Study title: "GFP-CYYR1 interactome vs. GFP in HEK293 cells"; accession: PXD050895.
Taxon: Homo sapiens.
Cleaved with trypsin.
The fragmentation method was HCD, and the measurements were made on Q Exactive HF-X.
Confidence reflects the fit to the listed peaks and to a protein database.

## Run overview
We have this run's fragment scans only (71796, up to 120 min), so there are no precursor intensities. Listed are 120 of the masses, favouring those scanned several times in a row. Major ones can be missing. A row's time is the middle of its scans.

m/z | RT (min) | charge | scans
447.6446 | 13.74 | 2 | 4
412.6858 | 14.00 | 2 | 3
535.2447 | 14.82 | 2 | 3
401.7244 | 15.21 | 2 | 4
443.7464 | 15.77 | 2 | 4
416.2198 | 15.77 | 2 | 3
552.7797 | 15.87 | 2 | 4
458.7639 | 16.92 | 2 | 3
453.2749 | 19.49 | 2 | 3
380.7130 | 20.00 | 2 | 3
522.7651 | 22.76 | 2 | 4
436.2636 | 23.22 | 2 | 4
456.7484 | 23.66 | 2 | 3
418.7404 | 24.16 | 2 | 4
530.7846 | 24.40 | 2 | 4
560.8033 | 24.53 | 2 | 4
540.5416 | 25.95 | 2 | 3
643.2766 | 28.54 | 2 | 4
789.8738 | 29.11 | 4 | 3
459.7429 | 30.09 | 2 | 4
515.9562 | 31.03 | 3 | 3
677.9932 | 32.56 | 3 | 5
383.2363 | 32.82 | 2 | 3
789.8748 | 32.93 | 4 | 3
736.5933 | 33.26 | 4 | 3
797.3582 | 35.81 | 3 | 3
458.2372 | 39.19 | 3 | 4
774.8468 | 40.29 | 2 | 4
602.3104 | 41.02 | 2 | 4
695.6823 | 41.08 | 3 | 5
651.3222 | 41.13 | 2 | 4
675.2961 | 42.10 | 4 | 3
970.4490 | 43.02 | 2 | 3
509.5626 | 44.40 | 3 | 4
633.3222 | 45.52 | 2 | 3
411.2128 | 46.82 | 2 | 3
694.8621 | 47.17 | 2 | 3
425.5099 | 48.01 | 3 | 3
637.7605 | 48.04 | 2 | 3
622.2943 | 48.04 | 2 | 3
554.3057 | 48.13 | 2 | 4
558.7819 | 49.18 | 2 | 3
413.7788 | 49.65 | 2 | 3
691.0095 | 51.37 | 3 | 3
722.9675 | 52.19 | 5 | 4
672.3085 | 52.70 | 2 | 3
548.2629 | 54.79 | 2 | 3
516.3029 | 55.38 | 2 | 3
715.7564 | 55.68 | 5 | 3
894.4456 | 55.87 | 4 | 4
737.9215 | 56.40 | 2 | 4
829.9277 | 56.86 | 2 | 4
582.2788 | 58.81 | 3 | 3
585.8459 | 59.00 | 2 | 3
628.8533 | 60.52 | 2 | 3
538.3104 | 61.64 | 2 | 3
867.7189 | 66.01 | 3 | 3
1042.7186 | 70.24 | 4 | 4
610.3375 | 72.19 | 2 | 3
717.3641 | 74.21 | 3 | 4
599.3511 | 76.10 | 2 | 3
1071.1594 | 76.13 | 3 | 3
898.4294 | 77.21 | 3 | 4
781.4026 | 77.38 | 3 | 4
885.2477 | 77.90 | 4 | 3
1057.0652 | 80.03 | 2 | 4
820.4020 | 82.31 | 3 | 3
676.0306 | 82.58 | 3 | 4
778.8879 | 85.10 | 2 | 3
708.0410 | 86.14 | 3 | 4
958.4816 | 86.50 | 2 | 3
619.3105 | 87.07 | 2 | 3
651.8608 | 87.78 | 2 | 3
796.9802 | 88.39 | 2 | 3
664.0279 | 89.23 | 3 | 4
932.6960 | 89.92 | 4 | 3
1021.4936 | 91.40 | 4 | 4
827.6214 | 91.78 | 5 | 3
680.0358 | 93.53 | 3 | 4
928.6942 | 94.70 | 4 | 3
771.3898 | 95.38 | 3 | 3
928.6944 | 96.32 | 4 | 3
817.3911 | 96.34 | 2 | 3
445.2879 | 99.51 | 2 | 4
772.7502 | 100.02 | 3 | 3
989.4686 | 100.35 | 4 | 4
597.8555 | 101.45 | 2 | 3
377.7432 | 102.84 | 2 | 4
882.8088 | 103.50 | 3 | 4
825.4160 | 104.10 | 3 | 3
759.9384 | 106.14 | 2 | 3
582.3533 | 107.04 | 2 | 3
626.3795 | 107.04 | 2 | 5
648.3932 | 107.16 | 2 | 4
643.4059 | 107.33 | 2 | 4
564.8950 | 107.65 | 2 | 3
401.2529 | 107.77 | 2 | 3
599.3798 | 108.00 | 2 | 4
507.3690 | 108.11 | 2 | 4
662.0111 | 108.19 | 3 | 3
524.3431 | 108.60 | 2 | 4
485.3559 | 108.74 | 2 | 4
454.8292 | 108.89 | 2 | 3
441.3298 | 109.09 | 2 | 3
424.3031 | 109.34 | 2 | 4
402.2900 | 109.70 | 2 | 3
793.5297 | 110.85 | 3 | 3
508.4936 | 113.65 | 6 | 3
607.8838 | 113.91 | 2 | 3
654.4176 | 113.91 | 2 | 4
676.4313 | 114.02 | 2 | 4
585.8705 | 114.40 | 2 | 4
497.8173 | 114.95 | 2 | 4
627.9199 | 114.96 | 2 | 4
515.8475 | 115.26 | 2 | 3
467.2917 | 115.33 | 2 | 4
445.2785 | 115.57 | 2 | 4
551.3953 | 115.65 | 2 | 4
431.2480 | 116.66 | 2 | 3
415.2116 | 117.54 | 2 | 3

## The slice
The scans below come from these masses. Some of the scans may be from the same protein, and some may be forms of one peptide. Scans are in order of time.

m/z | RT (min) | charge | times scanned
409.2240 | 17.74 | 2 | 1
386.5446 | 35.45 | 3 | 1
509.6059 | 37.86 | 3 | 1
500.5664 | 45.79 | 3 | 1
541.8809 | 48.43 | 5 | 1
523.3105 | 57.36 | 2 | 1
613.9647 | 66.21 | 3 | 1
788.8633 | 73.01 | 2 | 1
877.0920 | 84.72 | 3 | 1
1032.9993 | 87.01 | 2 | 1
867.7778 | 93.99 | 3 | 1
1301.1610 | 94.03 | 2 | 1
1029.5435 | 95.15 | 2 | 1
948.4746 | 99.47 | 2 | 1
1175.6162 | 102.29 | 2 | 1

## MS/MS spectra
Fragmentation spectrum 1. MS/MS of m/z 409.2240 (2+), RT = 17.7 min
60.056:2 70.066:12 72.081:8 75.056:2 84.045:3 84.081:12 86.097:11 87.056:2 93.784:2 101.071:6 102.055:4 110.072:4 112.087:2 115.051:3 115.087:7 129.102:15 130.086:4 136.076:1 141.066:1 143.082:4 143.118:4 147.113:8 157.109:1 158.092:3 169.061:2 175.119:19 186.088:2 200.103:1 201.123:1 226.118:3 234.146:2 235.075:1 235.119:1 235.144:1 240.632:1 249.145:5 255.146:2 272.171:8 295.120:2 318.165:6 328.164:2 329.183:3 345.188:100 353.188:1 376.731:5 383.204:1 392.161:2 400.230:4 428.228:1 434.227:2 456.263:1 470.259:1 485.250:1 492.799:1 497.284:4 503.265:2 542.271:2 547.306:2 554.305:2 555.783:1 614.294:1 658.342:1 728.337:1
Fragment annotation:
y(1) +K: 147.113
y(2) +S: 234.146
y(4) +AE: 434.227
y(5) +L: 547.306
b(2) +AA: 143.082
y(1)-18: 129.102
y(1)-17: 130.086
y(6)-17: 658.342
y(6)-18^2: 329.183
a(2): 115.087
Imm-E-18: 84.045
Imm-K-17: 84.081
Imm-L/I: 86.097
Imm-Q: 101.071
Imm-E: 102.055
Best candidate: AAQLAESK
How sure: moderate
From: Wings apart-like protein homolog (WAPL, Q7Z5K2), if the peptide is right
Probable co-eluting peptide: GGGRVDEGPQPR (3+, m/z 408.87): b(2) 115.051, y(1) 175.119, y(2) 272.171, y(3) 400.230, y(4) 497.284, b(6) 542.271, y(5) 554.305, b(8) 728.337

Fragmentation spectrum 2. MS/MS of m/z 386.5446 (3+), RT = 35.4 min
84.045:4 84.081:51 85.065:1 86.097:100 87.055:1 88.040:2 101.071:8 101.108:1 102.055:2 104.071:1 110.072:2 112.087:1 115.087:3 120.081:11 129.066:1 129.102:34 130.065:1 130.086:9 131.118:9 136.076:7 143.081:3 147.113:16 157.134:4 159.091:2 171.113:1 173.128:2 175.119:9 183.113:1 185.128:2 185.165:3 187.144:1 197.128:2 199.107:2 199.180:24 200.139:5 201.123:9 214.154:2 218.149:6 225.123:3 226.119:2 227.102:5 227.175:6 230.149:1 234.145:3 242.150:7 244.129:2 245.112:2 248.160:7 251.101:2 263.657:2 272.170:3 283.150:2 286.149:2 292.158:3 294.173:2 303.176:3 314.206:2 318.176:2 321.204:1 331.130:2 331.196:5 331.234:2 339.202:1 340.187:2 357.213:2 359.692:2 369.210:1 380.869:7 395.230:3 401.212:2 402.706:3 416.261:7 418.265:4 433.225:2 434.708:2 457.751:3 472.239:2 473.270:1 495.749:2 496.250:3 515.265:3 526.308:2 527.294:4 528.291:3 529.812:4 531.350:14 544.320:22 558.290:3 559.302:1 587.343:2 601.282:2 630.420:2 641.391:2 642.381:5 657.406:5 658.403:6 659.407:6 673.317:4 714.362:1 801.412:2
Fragment annotation:
y(1) +K: 147.113
y(2) +T: 248.160
y(3) +F: 395.230
y(4) +Y: 558.290
y(5) +D: 673.317
y(6) +K: 801.412
y(6)^2: 401.212
y(7)^2 +L: 457.751
y(8)^2 +D: 515.265
b(2) +KD: 244.129
b(3) +L: 357.213
y(1)-18: 129.102
y(1)-17: 130.086
y(2)-18: 230.149
b(2)-18: 226.119
b(2)-17: 227.102
b(3)-18: 339.202
b(3)-17: 340.187
b(5)-17^2: 292.158
a(1): 101.108
precursor-17^3: 380.869
internal-DLKD: 472.239
Imm-K-17: 84.081
Imm-L/I: 86.097
Imm-D: 88.040
Imm-F: 120.081
Imm-Y: 136.076
Best candidate: KDLKDYFTK
How sure: very strong
From: Heterogeneous nuclear ribonucleoprotein A/B (HNRNPAB, Q99729)

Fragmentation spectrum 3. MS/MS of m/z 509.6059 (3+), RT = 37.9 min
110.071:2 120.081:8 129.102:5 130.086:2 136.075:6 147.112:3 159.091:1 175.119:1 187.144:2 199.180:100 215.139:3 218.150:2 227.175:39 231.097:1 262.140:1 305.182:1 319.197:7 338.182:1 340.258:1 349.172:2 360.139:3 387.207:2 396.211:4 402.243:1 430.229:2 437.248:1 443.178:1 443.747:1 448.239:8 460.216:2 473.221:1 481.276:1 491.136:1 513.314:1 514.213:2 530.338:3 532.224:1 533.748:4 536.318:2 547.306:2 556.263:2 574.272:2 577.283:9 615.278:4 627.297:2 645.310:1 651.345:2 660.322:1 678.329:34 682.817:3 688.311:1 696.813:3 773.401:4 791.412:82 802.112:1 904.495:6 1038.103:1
Fragment annotation:
y(1) +K: 147.112
y(2) +D: 262.140
y(3) +S: 349.172
y(4) +V: 448.239
y(5) +V: 547.306
b(3) +ISH: 338.182
b(4) +V: 437.248
b(5) +V: 536.318
y(1)-18: 129.102
y(1)-17: 130.086
y(4)-18: 430.229
Imm-H: 110.071
Best candidate: ISHVVVEDTVVSDK
How sure: strong
From: Wings apart-like protein homolog (WAPL, Q7Z5K2)

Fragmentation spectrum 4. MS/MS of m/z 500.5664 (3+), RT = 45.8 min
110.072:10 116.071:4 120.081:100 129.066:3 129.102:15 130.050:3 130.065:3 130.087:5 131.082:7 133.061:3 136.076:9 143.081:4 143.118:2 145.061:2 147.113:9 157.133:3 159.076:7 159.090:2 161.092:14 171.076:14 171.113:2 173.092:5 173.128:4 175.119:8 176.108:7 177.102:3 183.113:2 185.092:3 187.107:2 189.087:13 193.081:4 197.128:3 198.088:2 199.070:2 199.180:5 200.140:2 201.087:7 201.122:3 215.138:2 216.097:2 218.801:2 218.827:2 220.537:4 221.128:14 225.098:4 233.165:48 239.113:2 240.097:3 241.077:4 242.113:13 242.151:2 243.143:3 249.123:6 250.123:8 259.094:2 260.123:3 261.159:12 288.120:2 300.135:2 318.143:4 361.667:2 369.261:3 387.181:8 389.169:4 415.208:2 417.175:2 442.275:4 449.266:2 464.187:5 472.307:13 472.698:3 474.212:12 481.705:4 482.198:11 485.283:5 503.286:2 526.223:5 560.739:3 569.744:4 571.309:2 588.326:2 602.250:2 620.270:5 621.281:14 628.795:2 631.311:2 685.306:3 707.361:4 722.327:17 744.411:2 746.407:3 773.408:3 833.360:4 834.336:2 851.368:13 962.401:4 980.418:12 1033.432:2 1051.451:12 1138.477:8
Fragment annotation:
y(1) +K: 147.113
y(2) +C: 250.123
y(3) +H: 387.181
y(4) +S: 474.212
y(5) +F: 621.281
y(6) +T: 722.327
y(6)^2: 361.667
y(7) +E: 851.368
y(8) +E: 980.418
y(9) +A: 1051.451
y(9)^2: 526.223
y(10) +S: 1138.477
y(10)^2: 569.744
y(11)^2 +T: 620.270
b(2) +LF: 261.159
y(1)-18: 129.102
y(1)-17: 130.087
y(7)-18: 833.360
y(7)-17: 834.336
y(8)-18: 962.401
y(8)-18^2: 481.705
y(8)-17^2: 482.198
y(9)-18: 1033.432
y(10)-18^2: 560.739
b(6)-18: 631.311
a(2): 233.165
internal-SA-28: 131.082
internal-SA: 159.076
internal-TS-28: 161.092
internal-TS-18: 171.076
internal-AE-28: 173.092
internal-TS: 189.087
internal-AE: 201.087
internal-FT-28: 221.128
internal-SH: 225.098
internal-HC: 241.077
internal-TSA-18: 242.113
internal-FT: 249.123
internal-EE: 259.094
internal-TSA: 260.123
internal-SAE: 288.120
internal-TSAE: 389.169
Imm-H: 110.072
Imm-F: 120.081
Best candidate: LFTSAEETFSHCK
How sure: very strong
From: Protein arginine N-methyltransferase 3 (PRMT3, O60678)

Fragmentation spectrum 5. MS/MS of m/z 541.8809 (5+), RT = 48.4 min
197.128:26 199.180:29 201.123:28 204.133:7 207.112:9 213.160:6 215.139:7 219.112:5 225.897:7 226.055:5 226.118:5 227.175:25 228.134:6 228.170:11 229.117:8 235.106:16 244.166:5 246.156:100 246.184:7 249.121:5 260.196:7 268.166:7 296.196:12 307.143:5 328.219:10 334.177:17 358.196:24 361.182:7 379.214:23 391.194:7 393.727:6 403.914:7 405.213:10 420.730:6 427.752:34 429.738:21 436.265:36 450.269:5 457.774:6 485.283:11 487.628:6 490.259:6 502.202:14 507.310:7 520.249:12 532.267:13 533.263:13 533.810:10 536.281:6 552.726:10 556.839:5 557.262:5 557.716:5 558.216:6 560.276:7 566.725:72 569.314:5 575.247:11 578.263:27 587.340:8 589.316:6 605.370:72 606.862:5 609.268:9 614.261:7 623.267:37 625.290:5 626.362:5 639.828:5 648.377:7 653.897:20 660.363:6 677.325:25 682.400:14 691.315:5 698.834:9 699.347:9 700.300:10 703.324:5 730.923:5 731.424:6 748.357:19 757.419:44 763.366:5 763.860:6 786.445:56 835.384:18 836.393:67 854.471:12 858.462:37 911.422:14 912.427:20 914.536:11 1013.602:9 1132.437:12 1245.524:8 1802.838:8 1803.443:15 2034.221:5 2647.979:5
Fragment annotation:
y(7): 786.445
y(7)^2: 393.727
y(8) +K: 914.536
y(8)^2: 457.774
y(9) +V: 1013.602
y(9)^2: 507.310
y(10)^2 +V: 556.839
y(11)^2 +P: 605.370
y(11)^3: 403.914
y(12)^2 +P: 653.897
y(12)^3: 436.265
y(13)^2 +G: 682.400
y(14)^2 +P: 730.923
y(14)^3: 487.628
b(4): 575.247
b(8)^2: 502.202
b(9) +E: 1132.437
b(9)^2: 566.725
b(10) +L: 1245.524
b(10)^2: 623.267
b(12)^2 +PG: 700.300
b(4)-17: 558.216
b(9)-18^2: 557.716
b(10)-18^2: 614.261
internal-LPG: 268.166
internal-PVV: 296.196
y(14)^2+i: 731.424
Best candidate: HWNHPDSEELPGPPVVKPQSVTVR
How sure: strong
From: Wings apart-like protein homolog (WAPL, Q7Z5K2)

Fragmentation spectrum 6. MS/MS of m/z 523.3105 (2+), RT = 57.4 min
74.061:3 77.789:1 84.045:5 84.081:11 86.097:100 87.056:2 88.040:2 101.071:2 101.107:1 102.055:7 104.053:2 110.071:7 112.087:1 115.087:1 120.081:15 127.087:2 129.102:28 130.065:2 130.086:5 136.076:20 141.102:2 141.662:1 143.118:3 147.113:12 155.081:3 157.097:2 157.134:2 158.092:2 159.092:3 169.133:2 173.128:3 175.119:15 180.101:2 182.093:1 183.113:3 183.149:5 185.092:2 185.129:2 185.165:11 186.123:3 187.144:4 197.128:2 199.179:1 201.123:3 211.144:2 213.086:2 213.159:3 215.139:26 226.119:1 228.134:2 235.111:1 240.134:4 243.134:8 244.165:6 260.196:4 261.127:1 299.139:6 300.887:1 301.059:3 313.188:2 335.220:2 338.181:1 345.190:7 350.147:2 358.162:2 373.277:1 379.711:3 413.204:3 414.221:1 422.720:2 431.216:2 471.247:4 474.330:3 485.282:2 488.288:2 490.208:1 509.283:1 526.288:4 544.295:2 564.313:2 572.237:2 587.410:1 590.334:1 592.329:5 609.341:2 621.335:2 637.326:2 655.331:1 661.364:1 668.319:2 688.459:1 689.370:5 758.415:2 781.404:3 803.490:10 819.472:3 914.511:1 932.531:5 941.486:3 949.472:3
Fragment annotation:
y(1) +K: 147.113
y(2) +I: 260.196
y(3) +L: 373.277
y(4) +T: 474.330
y(5) +I: 587.410
y(6) +T: 688.459
y(7) +D: 803.490
y(8) +E: 932.531
b(2) +LE: 243.134
b(3) +D: 358.162
y(1)-18: 129.102
y(1)-17: 130.086
y(8)-18: 914.511
b(6)-18: 655.331
a(2): 215.139
internal-DTIT: 431.216
Imm-T: 74.061
Imm-E-18: 84.045
Imm-K-17: 84.081
Imm-L/I: 86.097
Imm-D: 88.040
Imm-K: 101.107
Imm-E: 102.055
Best candidate: LEDTITLIK
How sure: very strong
From: Protein arginine N-methyltransferase 3 (PRMT3, O60678)

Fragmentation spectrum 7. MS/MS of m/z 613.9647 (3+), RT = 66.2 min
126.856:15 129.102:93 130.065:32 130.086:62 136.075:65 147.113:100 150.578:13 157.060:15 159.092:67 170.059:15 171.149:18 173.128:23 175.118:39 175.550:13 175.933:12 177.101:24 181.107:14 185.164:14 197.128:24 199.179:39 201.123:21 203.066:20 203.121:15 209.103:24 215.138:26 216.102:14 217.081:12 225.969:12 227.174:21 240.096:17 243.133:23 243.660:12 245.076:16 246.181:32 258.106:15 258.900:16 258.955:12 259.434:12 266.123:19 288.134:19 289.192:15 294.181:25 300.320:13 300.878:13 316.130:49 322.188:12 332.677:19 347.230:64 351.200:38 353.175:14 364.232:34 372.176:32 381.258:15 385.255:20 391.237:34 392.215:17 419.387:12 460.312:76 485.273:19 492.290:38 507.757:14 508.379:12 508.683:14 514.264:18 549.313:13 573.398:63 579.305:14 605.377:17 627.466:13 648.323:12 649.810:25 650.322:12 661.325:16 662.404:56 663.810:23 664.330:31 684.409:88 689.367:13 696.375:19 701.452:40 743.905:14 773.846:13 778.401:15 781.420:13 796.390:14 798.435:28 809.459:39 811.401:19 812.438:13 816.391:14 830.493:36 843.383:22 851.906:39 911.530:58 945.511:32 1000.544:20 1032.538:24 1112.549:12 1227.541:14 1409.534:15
Fragment annotation:
y(1) +K: 147.113
y(2) +F: 294.181
y(3) +G: 351.200
y(4) +Y: 514.264
y(7) +DDV: 843.383
y(13)^2: 816.391
y(14)^2 +A: 851.906
b(2) +HA: 209.103
b(6)^2: 332.677
b(7) +F: 811.401
b(10) +WDD: 1227.541
b(11)^2 +V: 663.810
b(13)^2 +YG: 773.846
y(1)-18: 129.102
y(1)-17: 130.086
a(2): 181.107
Imm-Y: 136.075
Imm-W: 159.092
Best candidate: HADRIAFWDDVYGFK
How sure: very strong
From: Protein arginine N-methyltransferase 3 (PRMT3, O60678)
Probable co-eluting peptide: LLHQLGFSDEQILTVK (3+, m/z 614.34): b(2) 227.174, y(2) 246.181, b(3) 364.232, y(4) 460.312, b(4) 492.290, b(5) 605.377, y(6) 701.452, b(7) 809.459, y(7) 830.493

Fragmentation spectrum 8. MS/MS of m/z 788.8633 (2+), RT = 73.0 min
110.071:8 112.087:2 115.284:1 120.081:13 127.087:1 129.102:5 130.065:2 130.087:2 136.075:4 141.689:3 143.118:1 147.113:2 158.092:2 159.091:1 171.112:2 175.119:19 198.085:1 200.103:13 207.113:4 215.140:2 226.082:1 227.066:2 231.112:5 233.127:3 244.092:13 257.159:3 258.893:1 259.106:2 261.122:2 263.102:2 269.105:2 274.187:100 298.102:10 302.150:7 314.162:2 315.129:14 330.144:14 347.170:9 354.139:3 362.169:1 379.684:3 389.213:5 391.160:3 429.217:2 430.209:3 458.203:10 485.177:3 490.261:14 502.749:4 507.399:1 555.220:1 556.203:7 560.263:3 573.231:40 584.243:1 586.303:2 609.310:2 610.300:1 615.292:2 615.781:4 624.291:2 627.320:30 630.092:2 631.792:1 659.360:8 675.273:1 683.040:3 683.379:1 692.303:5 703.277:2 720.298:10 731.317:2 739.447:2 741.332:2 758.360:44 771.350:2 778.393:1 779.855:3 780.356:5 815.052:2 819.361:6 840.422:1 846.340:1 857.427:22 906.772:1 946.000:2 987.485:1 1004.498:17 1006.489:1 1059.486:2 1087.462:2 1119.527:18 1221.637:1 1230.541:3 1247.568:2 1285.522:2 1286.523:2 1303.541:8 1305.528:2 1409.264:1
Fragment annotation:
y(1) +R: 175.119
y(2) +V: 274.187
y(3) +D: 389.213
y(4) +T: 490.261
y(5) +H: 627.320
y(6) +M: 758.360
y(6)^2: 379.684
y(7) +V: 857.427
y(7)^2: 429.217
y(8) +F: 1004.498
y(8)^2: 502.749
y(9) +D: 1119.527
y(9)^2: 560.263
y(10) +Q: 1247.568
y(10)^2: 624.291
b(2) +(-17.03)-QF: 259.106
b(3) +A: 330.144
b(4) +Q: 458.203
b(5) +D: 573.231
b(6) +F: 720.298
b(7) +V: 819.361
b(9) +MH: 1087.462
b(11) +TD: 1303.541
y(1)-17: 158.092
y(2)-17: 257.159
y(5)-18: 609.310
y(5)-17: 610.300
y(6)-17: 741.332
y(10)-17: 1230.541
y(10)-18^2: 615.292
y(10)-17^2: 615.781
b(5)-18: 555.220
b(5)-17: 556.203
b(6)-17: 703.277
b(11)-18: 1285.522
b(11)-17: 1286.523
a(2): 231.112
a(3): 302.150
a(4): 430.209
a(6): 692.303
precursor-18^2: 779.855
precursor-17^2: 780.356
internal-AQ: 200.103
internal-QD: 244.092
internal-DF: 263.102
internal-MH: 269.105
internal-AQD: 315.129
internal-FAQ: 347.170
internal-HTD: 354.139
internal-DFV: 362.169
internal-QDF: 391.160
internal-MHTD: 485.177
Imm-H: 110.071
Imm-R-17: 112.087
Imm-F: 120.081
Best candidate: (-17.03)-QFAQDFVMHTDVR
How sure: very strong
From: Protein arginine N-methyltransferase 3 (PRMT3, O60678)

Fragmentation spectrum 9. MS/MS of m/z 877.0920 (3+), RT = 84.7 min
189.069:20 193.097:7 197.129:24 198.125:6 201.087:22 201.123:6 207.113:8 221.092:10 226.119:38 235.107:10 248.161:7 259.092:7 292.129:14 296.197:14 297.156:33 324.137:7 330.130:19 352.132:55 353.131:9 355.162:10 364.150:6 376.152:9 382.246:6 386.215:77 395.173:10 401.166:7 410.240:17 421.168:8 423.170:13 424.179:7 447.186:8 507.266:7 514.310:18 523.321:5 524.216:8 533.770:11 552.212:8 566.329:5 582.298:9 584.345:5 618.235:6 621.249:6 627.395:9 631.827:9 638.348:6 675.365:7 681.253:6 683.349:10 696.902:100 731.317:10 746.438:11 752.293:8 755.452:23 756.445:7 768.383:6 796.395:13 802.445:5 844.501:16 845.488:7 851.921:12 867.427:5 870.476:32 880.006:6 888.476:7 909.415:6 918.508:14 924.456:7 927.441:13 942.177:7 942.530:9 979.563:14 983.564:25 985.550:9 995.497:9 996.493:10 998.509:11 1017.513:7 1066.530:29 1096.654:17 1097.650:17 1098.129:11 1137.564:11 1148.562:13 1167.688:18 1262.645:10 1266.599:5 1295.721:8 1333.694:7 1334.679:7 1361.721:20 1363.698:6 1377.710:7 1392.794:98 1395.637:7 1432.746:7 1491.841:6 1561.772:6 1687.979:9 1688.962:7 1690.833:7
Fragment annotation:
y(2) +TK: 248.161
y(6): 675.365
y(8) +NV: 888.476
y(9) +E: 1017.513
y(10) +M: 1148.562
y(15)^2: 851.921
b(7): 618.235
b(8) +L: 731.317
b(10) +PV: 927.441
y(8)-18: 870.476
b(10)-18: 909.415
Best candidate: TGDESGALPVPQESIMENVDQAITK
How sure: strong
From: AP-4 complex subunit epsilon-1 (AP4E1, Q9UPM8)

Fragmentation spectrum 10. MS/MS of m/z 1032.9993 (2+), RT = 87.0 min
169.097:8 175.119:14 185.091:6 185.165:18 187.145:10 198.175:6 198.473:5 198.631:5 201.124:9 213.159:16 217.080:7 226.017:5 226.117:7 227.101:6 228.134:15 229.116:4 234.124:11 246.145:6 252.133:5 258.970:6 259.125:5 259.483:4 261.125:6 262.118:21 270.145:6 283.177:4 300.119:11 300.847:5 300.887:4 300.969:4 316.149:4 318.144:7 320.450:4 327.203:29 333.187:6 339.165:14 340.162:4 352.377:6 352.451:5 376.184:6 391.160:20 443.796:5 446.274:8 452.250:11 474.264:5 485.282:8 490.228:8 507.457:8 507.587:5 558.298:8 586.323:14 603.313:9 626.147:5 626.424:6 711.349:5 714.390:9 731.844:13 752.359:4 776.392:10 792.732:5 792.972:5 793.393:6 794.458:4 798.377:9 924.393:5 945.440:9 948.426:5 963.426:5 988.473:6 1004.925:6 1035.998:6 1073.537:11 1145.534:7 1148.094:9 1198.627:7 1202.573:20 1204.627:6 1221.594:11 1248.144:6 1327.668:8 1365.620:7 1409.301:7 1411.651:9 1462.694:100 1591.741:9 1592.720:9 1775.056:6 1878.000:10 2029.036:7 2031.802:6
Fragment annotation:
y(1) +R: 175.119
y(3) +TG: 333.187
y(7): 711.349
y(8) +S: 798.377
y(9) +F: 945.440
y(12) +GLS: 1202.573
y(13) +Y: 1365.620
y(14) +P: 1462.694
y(14)^2: 731.844
y(15) +E: 1591.741
b(2) +VL: 213.159
b(3) +N: 327.203
b(4) +F: 474.264
b(5) +E: 603.313
a(2): 185.165
a(4): 446.274
internal-PYG: 318.144
internal-NFE: 391.160
Best candidate: VLNFEPYGLSFSSSGFTGR
How sure: very strong
From: AP-4 complex subunit epsilon-1 (AP4E1, Q9UPM8)

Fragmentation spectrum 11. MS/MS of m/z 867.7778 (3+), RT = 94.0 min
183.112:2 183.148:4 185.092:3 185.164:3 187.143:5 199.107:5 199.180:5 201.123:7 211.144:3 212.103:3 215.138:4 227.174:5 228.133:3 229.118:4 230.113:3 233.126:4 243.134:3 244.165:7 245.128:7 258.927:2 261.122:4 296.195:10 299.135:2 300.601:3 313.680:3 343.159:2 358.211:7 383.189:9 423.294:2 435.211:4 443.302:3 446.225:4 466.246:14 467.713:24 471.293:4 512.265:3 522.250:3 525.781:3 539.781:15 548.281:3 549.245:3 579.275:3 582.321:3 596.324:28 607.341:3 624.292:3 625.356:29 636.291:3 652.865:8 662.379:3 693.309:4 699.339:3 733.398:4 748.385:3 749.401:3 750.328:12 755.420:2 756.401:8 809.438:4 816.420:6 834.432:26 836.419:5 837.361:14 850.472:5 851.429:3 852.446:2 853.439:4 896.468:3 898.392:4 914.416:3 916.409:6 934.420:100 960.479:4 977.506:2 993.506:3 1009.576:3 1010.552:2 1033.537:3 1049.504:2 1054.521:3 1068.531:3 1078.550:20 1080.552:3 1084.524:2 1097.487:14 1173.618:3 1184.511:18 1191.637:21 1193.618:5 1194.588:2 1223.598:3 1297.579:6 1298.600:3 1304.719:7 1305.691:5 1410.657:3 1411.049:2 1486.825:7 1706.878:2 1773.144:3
Fragment annotation:
y(5): 435.211
y(6) +S: 522.250
y(7) +G: 579.275
y(8) +G: 636.291
y(9) +G: 693.309
y(10) +G: 750.328
y(11) +S: 837.361
y(12) +P: 934.420
y(12)^2: 467.713
y(13) +Y: 1097.487
y(13)^2: 549.245
y(14) +S: 1184.511
y(15) +L: 1297.579
b(2) +TP: 199.107
b(4) +PS: 383.189
b(7) +PGS: 624.292
b(9) +PL: 834.432
b(11) +PF: 1078.550
b(12) +L: 1191.637
b(13) +L: 1304.719
y(12)-18: 916.409
b(9)-18: 816.420
b(12)-18: 1173.618
b(15)-18: 1486.825
internal-LS-18: 183.112
internal-PL-28: 183.148
internal-PS: 185.092
internal-LL-28: 199.180
internal-LS: 201.123
internal-PL: 211.144
internal-LL: 227.174
internal-YP-28: 233.126
internal-PF: 245.128
internal-YP: 261.122
internal-PSGG: 299.135
internal-LPF: 358.211
internal-LPFL: 471.293
Best candidate: TPPSPGSPLPFLLLSYPSGGGGSSGSGK
How sure: very strong
From: Isoform 2 of Protein RUFY3 (RUFY3, Q7L099-2)

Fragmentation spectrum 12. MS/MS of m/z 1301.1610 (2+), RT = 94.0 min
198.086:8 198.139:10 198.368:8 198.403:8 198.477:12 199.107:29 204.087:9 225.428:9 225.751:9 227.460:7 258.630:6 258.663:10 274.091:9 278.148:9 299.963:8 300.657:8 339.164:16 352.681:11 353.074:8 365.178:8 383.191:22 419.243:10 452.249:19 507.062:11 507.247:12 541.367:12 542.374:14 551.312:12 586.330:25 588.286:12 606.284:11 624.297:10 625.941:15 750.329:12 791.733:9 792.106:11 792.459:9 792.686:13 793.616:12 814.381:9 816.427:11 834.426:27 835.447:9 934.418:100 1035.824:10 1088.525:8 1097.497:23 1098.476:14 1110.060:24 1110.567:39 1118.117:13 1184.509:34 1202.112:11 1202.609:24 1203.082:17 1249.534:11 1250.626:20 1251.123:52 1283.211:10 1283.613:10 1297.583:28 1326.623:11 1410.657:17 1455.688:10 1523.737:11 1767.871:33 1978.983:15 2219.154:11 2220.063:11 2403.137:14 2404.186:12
The same neutral mass as scan 11, in a different charge state and at about the same time. Shared peaks include scan 11's b(4), b(7), b(9), y(10), y(12), y(13), y(14) and y(15).
Fragment annotation:
y(10): 750.329
y(12) +PS: 934.418
y(13) +Y: 1097.497
y(14) +S: 1184.509
y(15) +L: 1297.583
y(16) +L: 1410.657
y(17) +L: 1523.737
y(19) +PF: 1767.871
y(24): 2219.154
y(24)^2: 1110.060
y(26)^2 +PS: 1202.112
y(27)^2 +P: 1250.626
b(2) +TP: 199.107
b(4) +PS: 383.191
b(7) +PGS: 624.297
b(9) +PL: 834.426
b(3)-18: 278.148
b(4)-18: 365.178
b(7)-18: 606.284
b(9)-18: 816.427
internal-PSPG: 339.164
internal-PGSPL: 452.249
y(24)^2+i: 1110.567
y(26)^2+i: 1202.609
y(27)^2+i: 1251.123
Best candidate: TPPSPGSPLPFLLLSYPSGGGGSSGSGK
How sure: strong
From: Isoform 2 of Protein RUFY3 (RUFY3, Q7L099-2)

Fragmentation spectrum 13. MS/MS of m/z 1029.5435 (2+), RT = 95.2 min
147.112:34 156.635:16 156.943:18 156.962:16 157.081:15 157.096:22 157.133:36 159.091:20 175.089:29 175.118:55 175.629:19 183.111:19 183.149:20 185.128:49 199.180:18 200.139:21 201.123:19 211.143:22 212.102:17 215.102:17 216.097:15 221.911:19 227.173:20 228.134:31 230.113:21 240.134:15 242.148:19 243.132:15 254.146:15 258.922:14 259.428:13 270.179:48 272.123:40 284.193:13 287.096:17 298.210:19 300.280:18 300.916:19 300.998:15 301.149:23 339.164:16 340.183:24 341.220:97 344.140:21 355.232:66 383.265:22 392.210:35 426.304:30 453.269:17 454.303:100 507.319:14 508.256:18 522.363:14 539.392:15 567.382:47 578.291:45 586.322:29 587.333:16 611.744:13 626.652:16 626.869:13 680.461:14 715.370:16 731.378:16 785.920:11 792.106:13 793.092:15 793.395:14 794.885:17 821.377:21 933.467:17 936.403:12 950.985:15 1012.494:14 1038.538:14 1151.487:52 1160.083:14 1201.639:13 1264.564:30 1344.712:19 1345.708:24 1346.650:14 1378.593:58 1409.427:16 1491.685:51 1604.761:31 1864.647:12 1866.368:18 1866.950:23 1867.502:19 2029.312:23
Fragment annotation:
y(1) +K: 147.112
y(4) +GST: 392.210
y(5) +W: 578.291
y(7) +NE: 821.377
y(8) +D: 936.403
y(10) +TN: 1151.487
y(11) +L: 1264.564
y(12) +N: 1378.593
y(13) +L: 1491.685
y(14) +L: 1604.761
b(2) +AI: 185.128
b(3) +I: 298.210
b(4) +G: 355.232
b(5) +V: 454.303
b(6) +L: 567.382
b(7) +L: 680.461
a(2): 157.133
a(5): 426.304
internal-IGV: 270.179
internal-IIG: 284.193
internal-IIGV: 383.265
Imm-W: 159.091
Best candidate: AIIGVLLNLTNDNEWGSTK
How sure: very strong
From: Wings apart-like protein homolog (WAPL, Q7Z5K2)

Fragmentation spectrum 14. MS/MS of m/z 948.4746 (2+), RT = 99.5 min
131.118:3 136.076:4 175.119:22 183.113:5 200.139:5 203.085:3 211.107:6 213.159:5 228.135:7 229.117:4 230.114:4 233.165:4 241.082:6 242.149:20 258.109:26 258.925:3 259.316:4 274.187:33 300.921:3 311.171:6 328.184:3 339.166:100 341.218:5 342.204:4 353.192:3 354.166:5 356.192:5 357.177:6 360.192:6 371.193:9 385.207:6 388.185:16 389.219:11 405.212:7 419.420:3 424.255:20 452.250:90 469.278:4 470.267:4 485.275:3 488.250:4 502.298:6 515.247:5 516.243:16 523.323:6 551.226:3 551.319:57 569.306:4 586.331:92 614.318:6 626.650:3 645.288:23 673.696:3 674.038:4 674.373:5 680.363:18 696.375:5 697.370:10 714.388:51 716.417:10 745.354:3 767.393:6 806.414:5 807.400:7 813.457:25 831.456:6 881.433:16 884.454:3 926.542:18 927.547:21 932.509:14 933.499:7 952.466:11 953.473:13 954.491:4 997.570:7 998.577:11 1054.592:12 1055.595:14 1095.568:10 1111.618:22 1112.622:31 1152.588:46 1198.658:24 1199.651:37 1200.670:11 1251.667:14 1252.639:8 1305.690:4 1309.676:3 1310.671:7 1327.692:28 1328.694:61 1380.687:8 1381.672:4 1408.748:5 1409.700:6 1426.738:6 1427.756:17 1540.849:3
Fragment annotation:
y(1) +R: 175.119
y(2) +V: 274.187
y(3) +D: 389.219
y(4) +L: 502.298
y(7) +DTI: 831.456
y(8) +T: 932.509
y(9) +Y: 1095.568
y(10) +G: 1152.588
y(11) +V: 1251.667
y(12) +E: 1380.687
b(3) +(-17.03)-QYL: 388.185
b(4) +Q: 516.243
b(5) +E: 645.288
y(4)-17: 485.275
y(7)-18: 813.457
y(15)-17^2: 884.454
a(3): 360.192
a(4): 488.250
internal-LDV: 328.184
internal-QEV-18: 339.166
internal-ILD: 342.204
internal-QEV: 357.177
internal-LQE: 371.193
internal-YLQ: 405.212
Imm-Y: 136.076
Best candidate: (-17.03)-QYLQEVGYTDTILDVR
How sure: very strong
From: Striatin-3 (STRN3, Q13033)

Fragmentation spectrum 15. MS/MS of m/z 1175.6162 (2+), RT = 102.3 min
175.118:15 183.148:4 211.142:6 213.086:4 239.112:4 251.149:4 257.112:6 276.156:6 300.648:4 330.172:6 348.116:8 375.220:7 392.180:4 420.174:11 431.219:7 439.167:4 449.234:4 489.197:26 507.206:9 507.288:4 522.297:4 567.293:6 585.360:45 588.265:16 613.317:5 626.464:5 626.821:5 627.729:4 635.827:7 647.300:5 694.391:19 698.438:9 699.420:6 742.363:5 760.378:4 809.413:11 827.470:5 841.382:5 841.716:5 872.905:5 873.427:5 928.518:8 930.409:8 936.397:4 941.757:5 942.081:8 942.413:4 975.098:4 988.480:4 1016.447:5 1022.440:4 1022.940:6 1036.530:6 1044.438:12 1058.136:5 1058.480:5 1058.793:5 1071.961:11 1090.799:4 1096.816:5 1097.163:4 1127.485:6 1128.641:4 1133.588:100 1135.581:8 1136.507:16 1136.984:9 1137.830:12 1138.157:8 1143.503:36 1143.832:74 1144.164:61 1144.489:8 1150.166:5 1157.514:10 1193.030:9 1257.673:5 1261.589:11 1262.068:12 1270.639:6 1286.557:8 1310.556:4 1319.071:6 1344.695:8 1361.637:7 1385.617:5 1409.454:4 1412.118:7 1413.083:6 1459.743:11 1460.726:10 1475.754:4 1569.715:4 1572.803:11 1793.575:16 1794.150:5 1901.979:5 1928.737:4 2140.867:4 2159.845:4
Fragment annotation:
y(2) +EK: 276.156
y(3) +V: 375.220
y(5) +PL: 585.360
y(6) +L: 698.438
y(7) +E: 827.470
y(8) +T: 928.518
y(10) +SL: 1128.641
y(11) +E: 1257.673
y(12) +S: 1344.695
y(13) +D: 1459.743
y(14) +L: 1572.803
y(17) +SEL: 1901.979
b(4): 449.234
b(3)-18: 330.172
b(4)-18: 431.219
b(6)-18: 647.300
b(7)-18: 760.378
b(9)-18: 988.480
Best candidate: FSLTSELLDSESLTELPLVEK
How sure: strong
From: AP-4 complex subunit epsilon-1 (AP4E1, Q9UPM8)

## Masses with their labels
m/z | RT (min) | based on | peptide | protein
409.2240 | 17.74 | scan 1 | AAQLAESK (uncertain) | WAPL, if the peptide is right
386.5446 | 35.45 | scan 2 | KDLKDYFTK | HNRNPAB
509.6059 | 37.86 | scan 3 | ISHVVVEDTVVSDK | WAPL
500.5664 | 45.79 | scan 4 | LFTSAEETFSHCK | PRMT3
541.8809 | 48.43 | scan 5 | HWNHPDSEELPGPPVVKPQSVTVR | WAPL
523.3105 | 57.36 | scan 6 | LEDTITLIK | PRMT3
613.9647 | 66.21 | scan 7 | HADRIAFWDDVYGFK | PRMT3
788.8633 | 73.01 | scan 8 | (-17.03)-QFAQDFVMHTDVR | PRMT3
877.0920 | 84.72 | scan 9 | TGDESGALPVPQESIMENVDQAITK | AP4E1
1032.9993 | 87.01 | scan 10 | VLNFEPYGLSFSSSGFTGR | AP4E1
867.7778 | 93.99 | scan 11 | TPPSPGSPLPFLLLSYPSGGGGSSGSGK | RUFY3
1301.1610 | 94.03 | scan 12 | TPPSPGSPLPFLLLSYPSGGGGSSGSGK | RUFY3
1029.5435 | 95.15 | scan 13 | AIIGVLLNLTNDNEWGSTK | WAPL
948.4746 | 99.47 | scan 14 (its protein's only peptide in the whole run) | (-17.03)-QYLQEVGYTDTILDVR | STRN3 (rests on one peptide)
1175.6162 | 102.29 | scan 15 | FSLTSELLDSESLTELPLVEK | AP4E1

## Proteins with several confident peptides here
- Scans 3, 5 and 13: 3 peptides of Wings apart-like protein homolog (WAPL, Q7Z5K2). These scans cover residues 119-132, 559-582 and 932-950 of its 1190 residues. Scan 1 may belong here too.
- Scans 4, 6, 7 and 8: 4 peptides of Protein arginine N-methyltransferase 3 (PRMT3, O60678). These scans cover residues 56-68, 188-200, 302-310 and 376-390 of its 531 residues.
- Scans 9, 10 and 15: 3 peptides of AP-4 complex subunit epsilon-1 (AP4E1, Q9UPM8). These scans cover residues 656-674, 723-747 and 846-866 of its 1137 residues.